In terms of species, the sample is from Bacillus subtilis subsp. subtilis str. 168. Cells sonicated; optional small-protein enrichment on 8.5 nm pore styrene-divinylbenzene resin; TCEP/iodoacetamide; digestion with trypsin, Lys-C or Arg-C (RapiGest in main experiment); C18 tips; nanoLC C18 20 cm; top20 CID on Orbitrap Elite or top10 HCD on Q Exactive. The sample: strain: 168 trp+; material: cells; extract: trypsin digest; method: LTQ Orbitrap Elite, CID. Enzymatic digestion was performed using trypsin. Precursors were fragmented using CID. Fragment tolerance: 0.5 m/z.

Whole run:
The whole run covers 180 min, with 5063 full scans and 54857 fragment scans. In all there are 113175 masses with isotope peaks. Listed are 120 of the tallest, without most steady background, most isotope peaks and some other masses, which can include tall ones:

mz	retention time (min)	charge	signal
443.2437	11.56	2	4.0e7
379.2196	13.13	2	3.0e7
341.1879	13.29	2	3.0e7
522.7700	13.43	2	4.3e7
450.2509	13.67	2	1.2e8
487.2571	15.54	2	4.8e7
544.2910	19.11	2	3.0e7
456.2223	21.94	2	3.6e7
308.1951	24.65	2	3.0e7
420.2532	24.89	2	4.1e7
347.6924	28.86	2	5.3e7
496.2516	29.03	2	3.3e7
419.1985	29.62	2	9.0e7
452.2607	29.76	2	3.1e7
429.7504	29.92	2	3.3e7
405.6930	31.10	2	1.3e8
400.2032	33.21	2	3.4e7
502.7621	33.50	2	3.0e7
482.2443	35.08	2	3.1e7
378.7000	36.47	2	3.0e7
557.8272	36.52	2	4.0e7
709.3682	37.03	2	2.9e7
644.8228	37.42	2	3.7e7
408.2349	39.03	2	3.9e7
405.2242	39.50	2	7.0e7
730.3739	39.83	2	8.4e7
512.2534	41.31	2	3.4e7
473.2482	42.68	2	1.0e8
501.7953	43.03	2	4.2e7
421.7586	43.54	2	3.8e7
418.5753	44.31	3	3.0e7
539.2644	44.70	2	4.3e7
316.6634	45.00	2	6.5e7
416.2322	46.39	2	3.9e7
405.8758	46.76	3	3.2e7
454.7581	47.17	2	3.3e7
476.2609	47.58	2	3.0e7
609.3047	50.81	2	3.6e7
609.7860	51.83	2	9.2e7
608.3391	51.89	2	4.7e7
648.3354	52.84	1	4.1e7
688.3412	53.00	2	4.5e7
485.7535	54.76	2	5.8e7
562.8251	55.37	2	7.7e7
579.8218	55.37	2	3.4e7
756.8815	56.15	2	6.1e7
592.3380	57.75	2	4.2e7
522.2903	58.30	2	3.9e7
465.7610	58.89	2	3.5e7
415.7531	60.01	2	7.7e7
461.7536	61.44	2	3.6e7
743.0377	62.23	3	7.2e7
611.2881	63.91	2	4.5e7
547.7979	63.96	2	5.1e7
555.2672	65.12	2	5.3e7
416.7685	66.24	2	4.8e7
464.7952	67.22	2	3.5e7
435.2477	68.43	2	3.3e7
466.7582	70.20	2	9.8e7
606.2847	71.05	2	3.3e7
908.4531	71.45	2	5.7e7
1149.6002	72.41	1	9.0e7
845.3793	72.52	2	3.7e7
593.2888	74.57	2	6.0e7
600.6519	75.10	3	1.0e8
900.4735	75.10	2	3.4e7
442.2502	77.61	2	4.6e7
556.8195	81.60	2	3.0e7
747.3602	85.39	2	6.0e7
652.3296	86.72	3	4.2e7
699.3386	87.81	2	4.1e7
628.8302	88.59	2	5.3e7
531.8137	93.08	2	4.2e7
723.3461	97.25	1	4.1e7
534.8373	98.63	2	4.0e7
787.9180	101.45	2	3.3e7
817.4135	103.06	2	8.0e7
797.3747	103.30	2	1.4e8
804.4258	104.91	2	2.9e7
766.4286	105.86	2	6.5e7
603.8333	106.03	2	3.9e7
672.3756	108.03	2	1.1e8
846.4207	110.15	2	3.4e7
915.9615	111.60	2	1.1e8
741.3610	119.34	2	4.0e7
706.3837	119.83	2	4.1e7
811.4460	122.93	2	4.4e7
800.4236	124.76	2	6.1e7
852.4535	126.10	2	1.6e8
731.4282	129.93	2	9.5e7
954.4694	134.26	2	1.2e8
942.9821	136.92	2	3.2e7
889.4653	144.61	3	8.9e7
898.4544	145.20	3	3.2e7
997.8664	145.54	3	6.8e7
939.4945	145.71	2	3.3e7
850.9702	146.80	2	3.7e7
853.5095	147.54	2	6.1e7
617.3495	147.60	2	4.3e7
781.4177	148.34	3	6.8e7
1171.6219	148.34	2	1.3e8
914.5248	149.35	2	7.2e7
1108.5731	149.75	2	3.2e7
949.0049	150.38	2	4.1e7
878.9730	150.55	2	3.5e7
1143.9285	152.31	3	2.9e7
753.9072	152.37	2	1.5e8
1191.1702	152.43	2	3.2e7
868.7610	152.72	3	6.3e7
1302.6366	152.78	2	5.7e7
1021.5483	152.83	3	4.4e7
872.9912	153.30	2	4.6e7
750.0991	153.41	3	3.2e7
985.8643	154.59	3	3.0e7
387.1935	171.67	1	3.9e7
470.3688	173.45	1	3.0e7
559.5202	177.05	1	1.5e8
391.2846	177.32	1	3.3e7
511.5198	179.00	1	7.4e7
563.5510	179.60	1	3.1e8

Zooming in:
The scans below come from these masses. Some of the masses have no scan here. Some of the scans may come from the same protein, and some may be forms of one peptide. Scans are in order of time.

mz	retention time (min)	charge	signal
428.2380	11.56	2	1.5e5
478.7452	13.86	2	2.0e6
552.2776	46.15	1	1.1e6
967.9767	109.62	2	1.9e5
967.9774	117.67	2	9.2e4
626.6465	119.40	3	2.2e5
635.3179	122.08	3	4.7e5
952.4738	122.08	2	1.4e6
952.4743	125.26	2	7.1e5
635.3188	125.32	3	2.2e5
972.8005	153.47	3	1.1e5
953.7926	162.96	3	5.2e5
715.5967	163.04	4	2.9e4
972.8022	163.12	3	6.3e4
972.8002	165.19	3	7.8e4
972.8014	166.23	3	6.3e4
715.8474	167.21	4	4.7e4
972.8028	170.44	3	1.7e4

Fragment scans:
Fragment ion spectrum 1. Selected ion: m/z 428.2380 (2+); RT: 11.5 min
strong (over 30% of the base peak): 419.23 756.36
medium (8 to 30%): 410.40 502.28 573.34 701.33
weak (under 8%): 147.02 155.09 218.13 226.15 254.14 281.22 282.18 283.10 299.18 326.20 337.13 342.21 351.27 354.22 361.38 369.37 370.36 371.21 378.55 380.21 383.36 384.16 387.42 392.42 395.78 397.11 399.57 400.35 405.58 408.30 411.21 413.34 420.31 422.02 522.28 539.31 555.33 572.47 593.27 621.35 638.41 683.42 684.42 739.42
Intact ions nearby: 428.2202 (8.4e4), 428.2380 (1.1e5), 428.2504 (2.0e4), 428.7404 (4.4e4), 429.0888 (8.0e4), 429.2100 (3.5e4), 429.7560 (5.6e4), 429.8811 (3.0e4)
Proposed sequence: GPQAANVAK
Assignment confidence: confident
Next best: none close
Assignments: 155.09 = b2, 218.13 = y2, 283.10 = b3, 299.18 = y3-18, 351.27 = y7^2, 354.22 = b4, 408.30 = b5-17, 419.23 = parent-18^2, 502.28 = y5, 539.31 = b6, 573.34 = y6, 621.35 = b7-17, 638.41 = b7, 684.42 = y7-17, 701.33 = y7

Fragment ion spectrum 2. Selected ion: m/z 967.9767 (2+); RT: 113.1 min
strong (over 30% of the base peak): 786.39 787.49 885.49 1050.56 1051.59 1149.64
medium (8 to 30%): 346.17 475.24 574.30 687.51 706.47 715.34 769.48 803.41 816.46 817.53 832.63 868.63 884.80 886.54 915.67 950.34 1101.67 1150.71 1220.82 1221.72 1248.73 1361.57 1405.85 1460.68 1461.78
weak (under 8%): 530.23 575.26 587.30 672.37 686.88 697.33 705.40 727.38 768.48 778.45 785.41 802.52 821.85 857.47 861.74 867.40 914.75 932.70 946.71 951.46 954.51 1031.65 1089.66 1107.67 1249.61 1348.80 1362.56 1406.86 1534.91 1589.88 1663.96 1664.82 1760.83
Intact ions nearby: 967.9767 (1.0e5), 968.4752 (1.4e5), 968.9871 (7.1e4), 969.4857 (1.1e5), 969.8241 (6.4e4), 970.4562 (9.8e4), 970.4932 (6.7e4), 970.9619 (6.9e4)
Proposed sequence: (cam)-TLEEGQAVSFEIVEGNR
Assignment confidence: leaning
Next best: none close
Assignments: 346.17 = y3, 475.24 = y4, 530.23 = b4, 574.30 = y5, 575.26 = y5+i, 587.30 = b5, 687.51 = y6, 697.33 = b6-18, 715.34 = b6, 768.48 = b7-18, 769.48 = b7-17, 786.39 = b7, 787.49 = b7+i, 816.46 = y7, 817.53 = y7+i, 832.63 = y15^2, 857.47 = a8, 867.40 = b8-18, 885.49 = b8, 886.54 = b8+i, 954.51 = b9-18, 1050.56 = y9, 1051.59 = y9+i, 1101.67 = b10-18, 1149.64 = y10, 1150.71 = y10+i, 1220.82 = y11, 1221.72 = y11+i, 1248.73 = b11, 1249.61 = b11+i, 1348.80 = y12, 1361.57 = b12, 1362.56 = b12+i, 1405.85 = y13, 1406.86 = y13+i, 1460.68 = b13, 1461.78 = b13+i, 1534.91 = y14, 1589.88 = b14, 1663.96 = y15, 1664.82 = y15+i, 1760.83 = b16

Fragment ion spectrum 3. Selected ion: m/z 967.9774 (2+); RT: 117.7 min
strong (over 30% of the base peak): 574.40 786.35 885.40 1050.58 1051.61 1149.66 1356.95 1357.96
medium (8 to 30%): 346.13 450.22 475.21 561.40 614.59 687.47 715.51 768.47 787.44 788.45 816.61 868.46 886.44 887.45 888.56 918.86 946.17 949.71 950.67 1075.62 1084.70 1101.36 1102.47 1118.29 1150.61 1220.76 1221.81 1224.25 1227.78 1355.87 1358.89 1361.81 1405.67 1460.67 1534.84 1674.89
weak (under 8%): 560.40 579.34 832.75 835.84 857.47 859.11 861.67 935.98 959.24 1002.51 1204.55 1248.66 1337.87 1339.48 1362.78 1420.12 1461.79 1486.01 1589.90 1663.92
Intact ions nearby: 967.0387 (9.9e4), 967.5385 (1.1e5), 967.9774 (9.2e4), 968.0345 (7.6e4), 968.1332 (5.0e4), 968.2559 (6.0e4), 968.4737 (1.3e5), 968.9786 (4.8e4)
Proposed sequence: (cam)-TLEEGQAVSFEIVEGNR
Assignment confidence: fairly confident
Next best: none close
Assignments: 346.13 = y3, 475.21 = y4, 574.40 = y5, 687.47 = y6, 715.51 = b6, 768.47 = b7-18, 786.35 = b7, 787.44 = b7+i, 816.61 = y7, 832.75 = y15^2, 857.47 = a8, 868.46 = b8-17, 885.40 = b8, 886.44 = b8+i, 959.24 = parent-18^2, 1050.58 = y9, 1051.61 = y9+i, 1149.66 = y10, 1150.61 = y10+i, 1220.76 = y11, 1221.81 = y11+i, 1248.66 = b11, 1361.81 = b12, 1362.78 = b12+i, 1405.67 = y13, 1460.67 = b13, 1461.79 = b13+i, 1534.84 = y14, 1589.90 = b14, 1663.92 = y15

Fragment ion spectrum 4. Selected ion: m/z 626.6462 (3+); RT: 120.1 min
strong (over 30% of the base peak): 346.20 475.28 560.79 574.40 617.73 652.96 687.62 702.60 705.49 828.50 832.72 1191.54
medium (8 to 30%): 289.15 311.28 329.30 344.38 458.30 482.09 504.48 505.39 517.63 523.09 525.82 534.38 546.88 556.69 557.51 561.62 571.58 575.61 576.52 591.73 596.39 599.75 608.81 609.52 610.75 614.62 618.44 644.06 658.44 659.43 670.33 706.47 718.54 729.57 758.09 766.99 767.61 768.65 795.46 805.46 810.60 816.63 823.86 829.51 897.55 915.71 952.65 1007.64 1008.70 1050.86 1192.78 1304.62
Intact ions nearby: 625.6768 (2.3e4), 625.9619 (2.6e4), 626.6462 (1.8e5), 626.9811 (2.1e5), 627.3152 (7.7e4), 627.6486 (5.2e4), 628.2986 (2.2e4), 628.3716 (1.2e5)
Relative to scan 3, this peptide measures about 57.02 Da lighter. Recurring here: scan 3's y3, y4, y5, y6, y7 and y15^2. Moved by the same mass: scan 3's b6 to 658.44, b7 to 729.57, b8 to 828.50, b11 to 1191.54, b12 to 1304.62.
Proposed sequence: TLEEGQAVSFEIVEGNR
Assignment confidence: confident
Next best: none close
Assignments: 289.15 = y2, 329.30 = y3-17, 344.38 = b3 or y6^2, 346.20 = y3, 458.30 = b9^2 or y4-17, 475.28 = y4, 525.82 = y9^2, 574.40 = y5, 596.39 = b11^2, 644.06 = b12-18^2, 652.96 = b12^2, 658.44 = b6, 659.43 = b6+i, 687.62 = y6, 702.60 = b13^2, 729.57 = b7, 758.09 = b14-18^2, 766.99 = b14^2, 795.46 = b15^2, 816.63 = y7, 828.50 = b8, 829.51 = b8+i, 832.72 = y15^2, 897.55 = b9-18, 915.71 = b9, 1191.54 = b11, 1304.62 = b12

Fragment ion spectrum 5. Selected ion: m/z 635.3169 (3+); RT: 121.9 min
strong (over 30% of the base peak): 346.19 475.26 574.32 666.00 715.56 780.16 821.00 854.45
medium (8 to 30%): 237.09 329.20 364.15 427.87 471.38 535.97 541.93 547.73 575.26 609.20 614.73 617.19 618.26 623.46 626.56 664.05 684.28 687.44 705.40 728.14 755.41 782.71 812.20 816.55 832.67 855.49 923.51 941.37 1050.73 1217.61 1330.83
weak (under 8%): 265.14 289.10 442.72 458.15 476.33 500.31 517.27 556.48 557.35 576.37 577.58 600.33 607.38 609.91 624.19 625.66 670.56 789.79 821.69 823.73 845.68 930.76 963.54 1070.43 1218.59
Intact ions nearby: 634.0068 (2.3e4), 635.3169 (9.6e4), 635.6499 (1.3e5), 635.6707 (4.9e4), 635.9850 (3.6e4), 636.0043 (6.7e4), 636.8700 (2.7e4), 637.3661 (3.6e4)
Relative to scan 4, the neutral mass is about 26.01 Da heavier. Shared peaks include scan 4's y2, y3, y4, y5, y6, y7 and y15^2. Shifted by that mass: that scan's b6 to 684.28, b7 to 755.41, b8 to 854.45, b9 to 941.37, b11 to 1217.61.
Proposed sequence: (+26)-TLEEGQAVSFEIVEGNR
Assignment confidence: leaning
Next best: none close
Assignments: 289.10 = y2, 329.20 = y3-17, 346.19 = y3, 427.87 = b8^2, 458.15 = y4-17, 471.38 = b9^2, 475.26 = y4, 476.33 = y4+i, 535.97 = b10-18^2, 557.35 = y5-17, 574.32 = y5, 600.33 = b11-18^2, 609.20 = b11^2, 666.00 = b12^2, 684.28 = b6, 687.44 = y6, 715.56 = b13^2, 755.41 = b7, 780.16 = b14^2, 816.55 = y7, 832.67 = y15^2, 854.45 = b8, 855.49 = b8+i, 923.51 = b9-18, 941.37 = b9, 963.54 = y8, 1217.61 = b11, 1218.59 = b11+i

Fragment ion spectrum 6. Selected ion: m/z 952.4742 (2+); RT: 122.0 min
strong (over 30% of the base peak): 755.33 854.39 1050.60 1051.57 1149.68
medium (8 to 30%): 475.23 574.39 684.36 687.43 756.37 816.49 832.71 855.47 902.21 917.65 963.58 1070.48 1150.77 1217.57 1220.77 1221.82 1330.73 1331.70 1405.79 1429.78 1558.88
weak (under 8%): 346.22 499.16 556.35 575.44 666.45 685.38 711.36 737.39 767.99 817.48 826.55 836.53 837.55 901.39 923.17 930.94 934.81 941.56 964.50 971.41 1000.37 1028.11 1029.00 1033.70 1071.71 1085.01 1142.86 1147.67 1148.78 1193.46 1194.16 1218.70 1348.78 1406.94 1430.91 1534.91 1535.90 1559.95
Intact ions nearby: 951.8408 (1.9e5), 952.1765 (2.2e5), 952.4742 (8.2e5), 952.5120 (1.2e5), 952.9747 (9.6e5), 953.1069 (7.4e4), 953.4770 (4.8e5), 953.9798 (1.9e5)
Against scan 4, the neutral mass is about 26.02 Da heavier. The peaks in common include scan 4's y3, y4, y5, y6, y7 and y15^2. Moved by the same mass: scan 4's b6 to 684.36, b7 to 755.33, b8 to 854.39, b9 to 941.56, b11 to 1217.57.
Proposed sequence: (+26)-TLEEGQAVSFEIVEGNR
Assignment confidence: fairly confident
Next best: none close
Assignments: 346.22 = y3, 475.23 = y4, 499.16 = b4, 574.39 = y5, 666.45 = b6-18, 684.36 = b6, 685.38 = b6+i, 687.43 = y6, 737.39 = b7-18, 755.33 = b7, 756.37 = b7+i, 767.99 = y14^2, 816.49 = y7, 817.48 = y7+i, 826.55 = a8, 832.71 = y15^2, 836.53 = b8-18, 837.55 = b8-17, 854.39 = b8, 855.47 = b8+i, 941.56 = b9, 963.58 = y8, 964.50 = y8+i, 1050.60 = y9, 1051.57 = y9+i, 1070.48 = b10-18, 1149.68 = y10, 1150.77 = y10+i, 1217.57 = b11, 1218.70 = b11+i, 1220.77 = y11, 1221.82 = y11+i, 1330.73 = b12, 1348.78 = y12, 1405.79 = y13, 1406.94 = y13+i, 1429.78 = b13, 1430.91 = b13+i, 1534.91 = y14, 1535.90 = y14+i, 1558.88 = b14, 1559.95 = b14+i

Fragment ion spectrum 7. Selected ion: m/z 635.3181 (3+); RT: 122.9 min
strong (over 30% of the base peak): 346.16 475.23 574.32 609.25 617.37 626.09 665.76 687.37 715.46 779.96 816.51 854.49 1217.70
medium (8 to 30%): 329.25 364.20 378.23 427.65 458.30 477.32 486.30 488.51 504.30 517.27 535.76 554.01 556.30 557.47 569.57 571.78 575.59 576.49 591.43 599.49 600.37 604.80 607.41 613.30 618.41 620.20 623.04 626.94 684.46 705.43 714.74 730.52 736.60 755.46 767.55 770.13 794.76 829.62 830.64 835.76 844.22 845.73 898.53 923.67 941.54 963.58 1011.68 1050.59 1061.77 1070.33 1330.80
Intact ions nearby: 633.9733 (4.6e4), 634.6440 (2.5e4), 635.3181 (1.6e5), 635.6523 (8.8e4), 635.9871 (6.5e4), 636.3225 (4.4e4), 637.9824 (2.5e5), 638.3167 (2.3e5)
The same neutral mass as scan 6, at another charge. Recurring here: that scan's b12, y3, y4, y5, y6, y7, y8 and y9.
Proposed sequence: (+26)-TLEEGQAVSFEIVEGNR
Assignment confidence: leaning
Next best: none close
Assignments: 329.25 = y3-17, 346.16 = y3, 427.65 = b8^2, 458.30 = y4-17, 475.23 = y4, 556.30 = b5, 574.32 = y5, 575.59 = y10^2, 600.37 = b11-18^2, 609.25 = b11^2, 665.76 = b12^2, 684.46 = b6, 687.37 = y6, 715.46 = b13^2, 755.46 = b7, 779.96 = b14^2, 816.51 = y7, 854.49 = b8, 941.54 = b9, 963.58 = y8, 1050.59 = y9, 1217.70 = b11, 1330.80 = b12

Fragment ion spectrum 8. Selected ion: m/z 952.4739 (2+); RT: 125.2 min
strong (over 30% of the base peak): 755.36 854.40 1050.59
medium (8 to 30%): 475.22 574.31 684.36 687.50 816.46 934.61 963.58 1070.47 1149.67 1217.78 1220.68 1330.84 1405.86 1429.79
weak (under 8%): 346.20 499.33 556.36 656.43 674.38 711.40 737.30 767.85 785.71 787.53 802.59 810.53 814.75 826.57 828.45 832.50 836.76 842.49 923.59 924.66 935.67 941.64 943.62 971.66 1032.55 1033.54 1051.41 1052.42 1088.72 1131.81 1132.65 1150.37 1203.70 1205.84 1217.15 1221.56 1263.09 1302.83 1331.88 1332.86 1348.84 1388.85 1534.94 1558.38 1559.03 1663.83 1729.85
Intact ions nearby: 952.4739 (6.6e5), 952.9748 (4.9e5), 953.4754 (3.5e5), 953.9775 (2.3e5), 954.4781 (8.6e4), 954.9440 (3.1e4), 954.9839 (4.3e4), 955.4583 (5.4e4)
Same precursor as scan 6, but 3 min later. Recurring here: scan 6's y9, y10, y11, y12, y13, y14, y14^2 and y15^2.
Proposed sequence: (+26)-TLEEGQAVSFEIVEGNR
Assignment confidence: fairly confident
Next best: none close
Assignments: 346.20 = y3, 475.22 = y4, 499.33 = b4, 574.31 = y5, 656.43 = a6, 684.36 = b6, 687.50 = y6, 737.30 = b7-18, 755.36 = b7, 767.85 = y14^2, 816.46 = y7, 826.57 = a8, 832.50 = y15^2, 854.40 = b8, 923.59 = b9-18, 924.66 = b9-18+i, 941.64 = b9, 943.62 = parent-18^2, 963.58 = y8, 1032.55 = y9-18, 1050.59 = y9, 1051.41 = y9+i, 1070.47 = b10-18, 1088.72 = b10, 1149.67 = y10, 1203.70 = y11-17, 1217.78 = b11, 1220.68 = y11, 1221.56 = y11+i, 1330.84 = b12, 1331.88 = b12+i, 1348.84 = y12, 1405.86 = y13, 1429.79 = b13, 1534.94 = y14, 1663.83 = y15, 1729.85 = b16

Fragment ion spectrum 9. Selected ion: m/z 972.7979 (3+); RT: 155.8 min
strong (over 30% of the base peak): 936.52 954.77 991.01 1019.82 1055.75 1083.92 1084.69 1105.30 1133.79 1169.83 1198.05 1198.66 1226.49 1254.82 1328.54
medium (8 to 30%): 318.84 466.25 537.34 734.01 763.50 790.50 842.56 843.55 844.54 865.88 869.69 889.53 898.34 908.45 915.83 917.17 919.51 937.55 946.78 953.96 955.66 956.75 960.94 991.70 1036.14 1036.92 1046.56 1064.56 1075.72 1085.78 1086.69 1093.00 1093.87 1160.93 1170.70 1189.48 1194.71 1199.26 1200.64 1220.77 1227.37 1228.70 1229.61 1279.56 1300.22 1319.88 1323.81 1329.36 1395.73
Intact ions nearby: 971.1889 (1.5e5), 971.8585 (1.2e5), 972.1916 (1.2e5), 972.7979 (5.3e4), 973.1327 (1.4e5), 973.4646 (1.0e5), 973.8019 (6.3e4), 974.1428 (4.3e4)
Proposed sequence: (cam)-GFGFIEVEGQDDVFVHFSAIQGEGFK
Assignment confidence: tentative
Next best: GFGFIE(cam)VEGQDDVFVHFSAIQGEGFK, doubtful
Assignments, taking the likeliest candidate: 466.25 = b4, 537.34 = y5, 734.01 = y13^2, 908.45 = b16-18^2 or a8, 919.51 = y9-17 or b8-17, 936.52 = y9 or b8, 991.01 = y18^2 or b17^2, 1055.75 = y19^2, 1105.30 = y20^2, 1169.83 = y21^2, 1220.77 = y11, 1226.49 = y22^2, 1319.88 = y12 or y24-17^2, 1328.54 = y24^2

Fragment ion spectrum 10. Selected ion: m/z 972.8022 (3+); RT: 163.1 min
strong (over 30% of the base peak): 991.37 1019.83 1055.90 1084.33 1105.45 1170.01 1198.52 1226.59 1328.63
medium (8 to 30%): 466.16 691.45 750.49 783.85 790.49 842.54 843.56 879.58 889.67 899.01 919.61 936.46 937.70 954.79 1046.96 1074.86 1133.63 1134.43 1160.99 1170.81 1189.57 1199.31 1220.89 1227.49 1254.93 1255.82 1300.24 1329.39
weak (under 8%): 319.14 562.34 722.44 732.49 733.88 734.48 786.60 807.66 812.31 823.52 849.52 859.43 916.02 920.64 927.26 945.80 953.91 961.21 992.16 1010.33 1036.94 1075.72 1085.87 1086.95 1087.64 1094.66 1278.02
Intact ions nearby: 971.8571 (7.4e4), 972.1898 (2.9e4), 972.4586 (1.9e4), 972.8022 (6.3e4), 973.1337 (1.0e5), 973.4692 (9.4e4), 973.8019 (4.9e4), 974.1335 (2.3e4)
Proposed sequence: (cam)-GFGFIEVEGQDDVFVHFSAIQGEGFK
Assignment confidence: doubtful
Next best: GFGFIEVEGQD(cam)DVFVHFSAIQGEGFK, doubtful; GFGFIEVEGQDD(cam)VFVHFSAIQGEGFK, doubtful; GFGFIEVEGQDDVFVH(cam)FSAIQGEGFK, doubtful
Assignments, taking the likeliest candidate: 319.14 = b3, 466.16 = b4, 733.88 = y13^2, 783.85 = y14^2, 790.49 = b14-18^2, 849.52 = y8, 936.46 = y9 or b8, 991.37 = y18^2 or b17^2, 1055.90 = y19^2, 1105.45 = y20^2, 1170.01 = y21^2, 1226.59 = y22^2, 1328.63 = y24^2

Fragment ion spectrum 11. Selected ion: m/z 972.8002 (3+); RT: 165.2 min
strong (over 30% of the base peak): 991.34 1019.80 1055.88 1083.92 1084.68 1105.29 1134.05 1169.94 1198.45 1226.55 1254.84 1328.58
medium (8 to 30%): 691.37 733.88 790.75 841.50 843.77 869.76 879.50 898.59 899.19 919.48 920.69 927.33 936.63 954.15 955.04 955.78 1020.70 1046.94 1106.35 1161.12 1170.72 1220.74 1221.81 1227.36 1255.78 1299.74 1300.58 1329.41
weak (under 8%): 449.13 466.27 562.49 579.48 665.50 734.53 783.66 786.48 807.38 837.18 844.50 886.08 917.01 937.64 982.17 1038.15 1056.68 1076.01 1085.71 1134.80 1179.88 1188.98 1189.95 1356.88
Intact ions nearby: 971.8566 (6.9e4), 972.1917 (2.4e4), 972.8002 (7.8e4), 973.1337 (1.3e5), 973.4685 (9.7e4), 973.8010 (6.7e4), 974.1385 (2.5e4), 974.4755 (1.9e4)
Proposed sequence: (cam)-GFGFIEVEGQDDVFVHFSAIQGEGFK
Assignment confidence: tentative
Next best: none close
Assignments: 466.27 = b4, 579.48 = b5, 665.50 = y6, 733.88 = y13^2, 783.66 = y14^2, 790.75 = b14-18^2, 807.38 = b7, 886.08 = y24^3, 898.59 = y16^2, 936.63 = y9 or b8, 991.34 = y18^2 or b17^2, 1055.88 = y19^2, 1083.92 = y10, 1105.29 = y20^2, 1169.94 = y21^2, 1220.74 = y11, 1221.81 = y11+i, 1226.55 = y22^2, 1299.74 = y23^2, 1328.58 = y24^2

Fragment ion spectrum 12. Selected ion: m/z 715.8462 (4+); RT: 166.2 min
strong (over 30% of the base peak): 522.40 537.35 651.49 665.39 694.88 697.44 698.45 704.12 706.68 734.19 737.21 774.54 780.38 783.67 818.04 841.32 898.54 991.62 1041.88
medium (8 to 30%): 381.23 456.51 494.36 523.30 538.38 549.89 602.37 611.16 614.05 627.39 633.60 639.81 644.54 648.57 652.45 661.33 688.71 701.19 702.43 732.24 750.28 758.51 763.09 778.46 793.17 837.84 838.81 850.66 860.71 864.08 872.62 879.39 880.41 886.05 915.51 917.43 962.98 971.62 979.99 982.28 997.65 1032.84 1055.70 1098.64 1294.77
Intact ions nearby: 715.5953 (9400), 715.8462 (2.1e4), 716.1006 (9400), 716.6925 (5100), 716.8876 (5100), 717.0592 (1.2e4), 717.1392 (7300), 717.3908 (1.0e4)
Proposed sequence: GFGFIEVEGQDDVFVHFSAIQGEGFK at M+1
Assignment confidence: leaning
Next best: GFGFIEVEGQ(deam)DDVFVHFSAIQGEGFK, doubtful
Assignments, taking the likeliest candidate: 494.36 = a5, 522.40 = b5, 523.30 = b5+i, 537.35 = y5, 538.38 = y5+i, 611.16 = y11^2, 651.49 = b6, 652.45 = b6+i, 661.33 = y18^3, 665.39 = y6, 697.44 = b13^2, 704.12 = y19^3, 734.19 = y13^2, 737.21 = y20^3, 750.28 = b7, 778.46 = y7, 780.38 = y21^3, 783.67 = y14^2, 818.04 = y22^3, 841.32 = y15^2, 879.39 = b8, 886.05 = y24^3, 898.54 = y16^2, 1041.88 = b19^2, 1055.70 = y19^2, 1294.77 = b12

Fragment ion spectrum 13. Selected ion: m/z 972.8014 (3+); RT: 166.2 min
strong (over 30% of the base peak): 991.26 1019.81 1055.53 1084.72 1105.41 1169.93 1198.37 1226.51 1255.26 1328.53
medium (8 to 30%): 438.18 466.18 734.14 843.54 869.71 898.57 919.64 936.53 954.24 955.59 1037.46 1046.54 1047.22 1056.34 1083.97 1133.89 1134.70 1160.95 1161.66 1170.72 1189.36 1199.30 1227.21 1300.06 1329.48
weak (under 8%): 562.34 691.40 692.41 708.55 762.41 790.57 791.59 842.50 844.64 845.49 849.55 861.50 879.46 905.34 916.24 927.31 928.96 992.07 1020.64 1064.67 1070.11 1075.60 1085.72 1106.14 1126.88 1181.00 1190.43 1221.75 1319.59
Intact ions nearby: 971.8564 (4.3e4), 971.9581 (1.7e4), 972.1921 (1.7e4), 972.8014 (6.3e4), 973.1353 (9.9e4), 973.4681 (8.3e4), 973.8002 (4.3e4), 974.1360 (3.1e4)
Proposed sequence: (cam)-GFGFIEVEGQDDVFVHFSAIQGEGFK
Assignment confidence: doubtful
Next best: none close
Assignments: 438.18 = a4, 466.18 = b4, 708.55 = b6, 734.14 = y13^2, 849.55 = y8, 898.57 = y16^2, 936.53 = y9 or b8, 991.26 = y18^2 or b17^2, 1046.54 = y19-18^2, 1055.53 = y19^2, 1070.11 = b19^2, 1105.41 = y20^2, 1126.88 = b20^2, 1169.93 = y21^2, 1226.51 = y22^2, 1300.06 = y23^2, 1328.53 = y24^2

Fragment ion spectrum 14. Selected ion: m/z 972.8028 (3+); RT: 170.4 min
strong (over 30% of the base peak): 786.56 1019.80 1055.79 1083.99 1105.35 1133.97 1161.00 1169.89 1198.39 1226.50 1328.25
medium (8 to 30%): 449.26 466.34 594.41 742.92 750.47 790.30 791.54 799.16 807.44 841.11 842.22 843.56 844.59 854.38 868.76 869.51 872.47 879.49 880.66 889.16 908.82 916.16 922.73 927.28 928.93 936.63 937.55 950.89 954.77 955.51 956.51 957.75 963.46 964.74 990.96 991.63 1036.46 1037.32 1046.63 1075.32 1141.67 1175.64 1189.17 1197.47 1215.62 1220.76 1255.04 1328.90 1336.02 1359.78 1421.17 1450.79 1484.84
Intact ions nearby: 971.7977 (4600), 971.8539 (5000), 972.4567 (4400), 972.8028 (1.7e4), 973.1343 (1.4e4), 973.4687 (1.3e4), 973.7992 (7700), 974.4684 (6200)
Proposed sequence: (cam)-GFGFIEVEGQDDVFVHFSAIQGEGFK
Assignment confidence: tentative
Next best: GFGFIEVEGQDDVFVHFSAIQGE(cam)GFK, doubtful
Assignments, taking the likeliest candidate: 466.34 = b4, 807.44 = b7, 841.11 = y15^2, 936.63 = y9 or b8, 990.96 = b17^2 or y18^2, 1055.79 = y19^2, 1105.35 = y20^2, 1169.89 = y21^2, 1220.76 = y11, 1226.50 = y22^2, 1328.25 = y24^2, 1450.79 = b13

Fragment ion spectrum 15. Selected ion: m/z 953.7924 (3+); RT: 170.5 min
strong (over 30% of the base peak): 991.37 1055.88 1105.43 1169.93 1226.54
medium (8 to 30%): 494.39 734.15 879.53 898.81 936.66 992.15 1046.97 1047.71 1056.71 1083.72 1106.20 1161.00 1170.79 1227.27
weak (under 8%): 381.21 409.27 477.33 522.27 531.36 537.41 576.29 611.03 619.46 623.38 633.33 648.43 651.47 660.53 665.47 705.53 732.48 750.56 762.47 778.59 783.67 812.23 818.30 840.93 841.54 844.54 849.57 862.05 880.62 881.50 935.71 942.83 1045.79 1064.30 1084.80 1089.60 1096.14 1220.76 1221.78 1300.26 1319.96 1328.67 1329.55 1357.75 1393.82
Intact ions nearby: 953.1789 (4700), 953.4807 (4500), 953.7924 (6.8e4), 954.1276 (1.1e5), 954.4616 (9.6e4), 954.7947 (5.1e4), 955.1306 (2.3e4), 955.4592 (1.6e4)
Proposed sequence: GFGFIEVEGQDDVFVHFSAIQGEGFK
Assignment confidence: confident
Next best: none close
Assignments: 409.27 = b4, 494.39 = a5, 537.41 = y5, 611.03 = y11^2, 648.43 = y6-17, 651.47 = b6, 660.53 = y12^2, 665.47 = y6, 732.48 = b7-18, 734.15 = y13^2, 750.56 = b7, 778.59 = y7, 783.67 = y14^2, 849.57 = y8, 879.53 = b8, 880.62 = b8+i, 898.81 = y16^2, 936.66 = y9, 991.37 = y18^2, 1046.97 = y19-18^2 or y19-17^2, 1047.71 = b10-17, 1055.88 = y19^2, 1083.72 = y10, 1084.80 = y10+i, 1105.43 = y20^2, 1161.00 = y21-18^2 or y21-17^2, 1169.93 = y21^2, 1220.76 = y11, 1221.78 = y11+i, 1226.54 = y22^2, 1393.82 = b13

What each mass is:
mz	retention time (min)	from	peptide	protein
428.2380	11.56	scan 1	GPQAANVAK	a variant or close relative of cspB
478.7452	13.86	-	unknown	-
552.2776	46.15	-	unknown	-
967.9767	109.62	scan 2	(cam)-TLEEGQAVSFEIVEGNR (uncertain)	cspB, if the peptide is right
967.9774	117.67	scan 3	(cam)-TLEEGQAVSFEIVEGNR	cspB
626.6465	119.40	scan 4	TLEEGQAVSFEIVEGNR	cspB
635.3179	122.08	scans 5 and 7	(+26)-TLEEGQAVSFEIVEGNR (uncertain)	cspB, if the peptide is right
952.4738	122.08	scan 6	(+26)-TLEEGQAVSFEIVEGNR	cspB
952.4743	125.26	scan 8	(+26)-TLEEGQAVSFEIVEGNR	cspB
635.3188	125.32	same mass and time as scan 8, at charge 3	(+26)-TLEEGQAVSFEIVEGNR	cspB
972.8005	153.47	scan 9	(cam)-GFGFIEVEGQDDVFVHFSAIQGEGFK (uncertain)	cspB, if the peptide is right
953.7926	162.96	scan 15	GFGFIEVEGQDDVFVHFSAIQGEGFK	cspB
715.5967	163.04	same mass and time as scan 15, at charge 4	GFGFIEVEGQDDVFVHFSAIQGEGFK	cspB
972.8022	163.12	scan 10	(cam)-GFGFIEVEGQDDVFVHFSAIQGEGFK (only a guess)	cspB, if the peptide is right
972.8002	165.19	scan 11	(cam)-GFGFIEVEGQDDVFVHFSAIQGEGFK (only a guess)	cspB, if the peptide is right
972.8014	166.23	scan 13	(cam)-GFGFIEVEGQDDVFVHFSAIQGEGFK (only a guess)	cspB, if the peptide is right
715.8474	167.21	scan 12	GFGFIEVEGQDDVFVHFSAIQGEGFK at M+1 (uncertain)	cspB, if the peptide is right
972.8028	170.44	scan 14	(cam)-GFGFIEVEGQDDVFVHFSAIQGEGFK (uncertain)	cspB, if the peptide is right

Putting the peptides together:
- Scans 1, 3, 4, 6, 8 and 15: 3 peptides of Cold shock protein CspB (cspB, P32081) or of its close relatives. Scans 2, 5, 7, 9, 10, 11, 12, 13 and 14 may belong here too.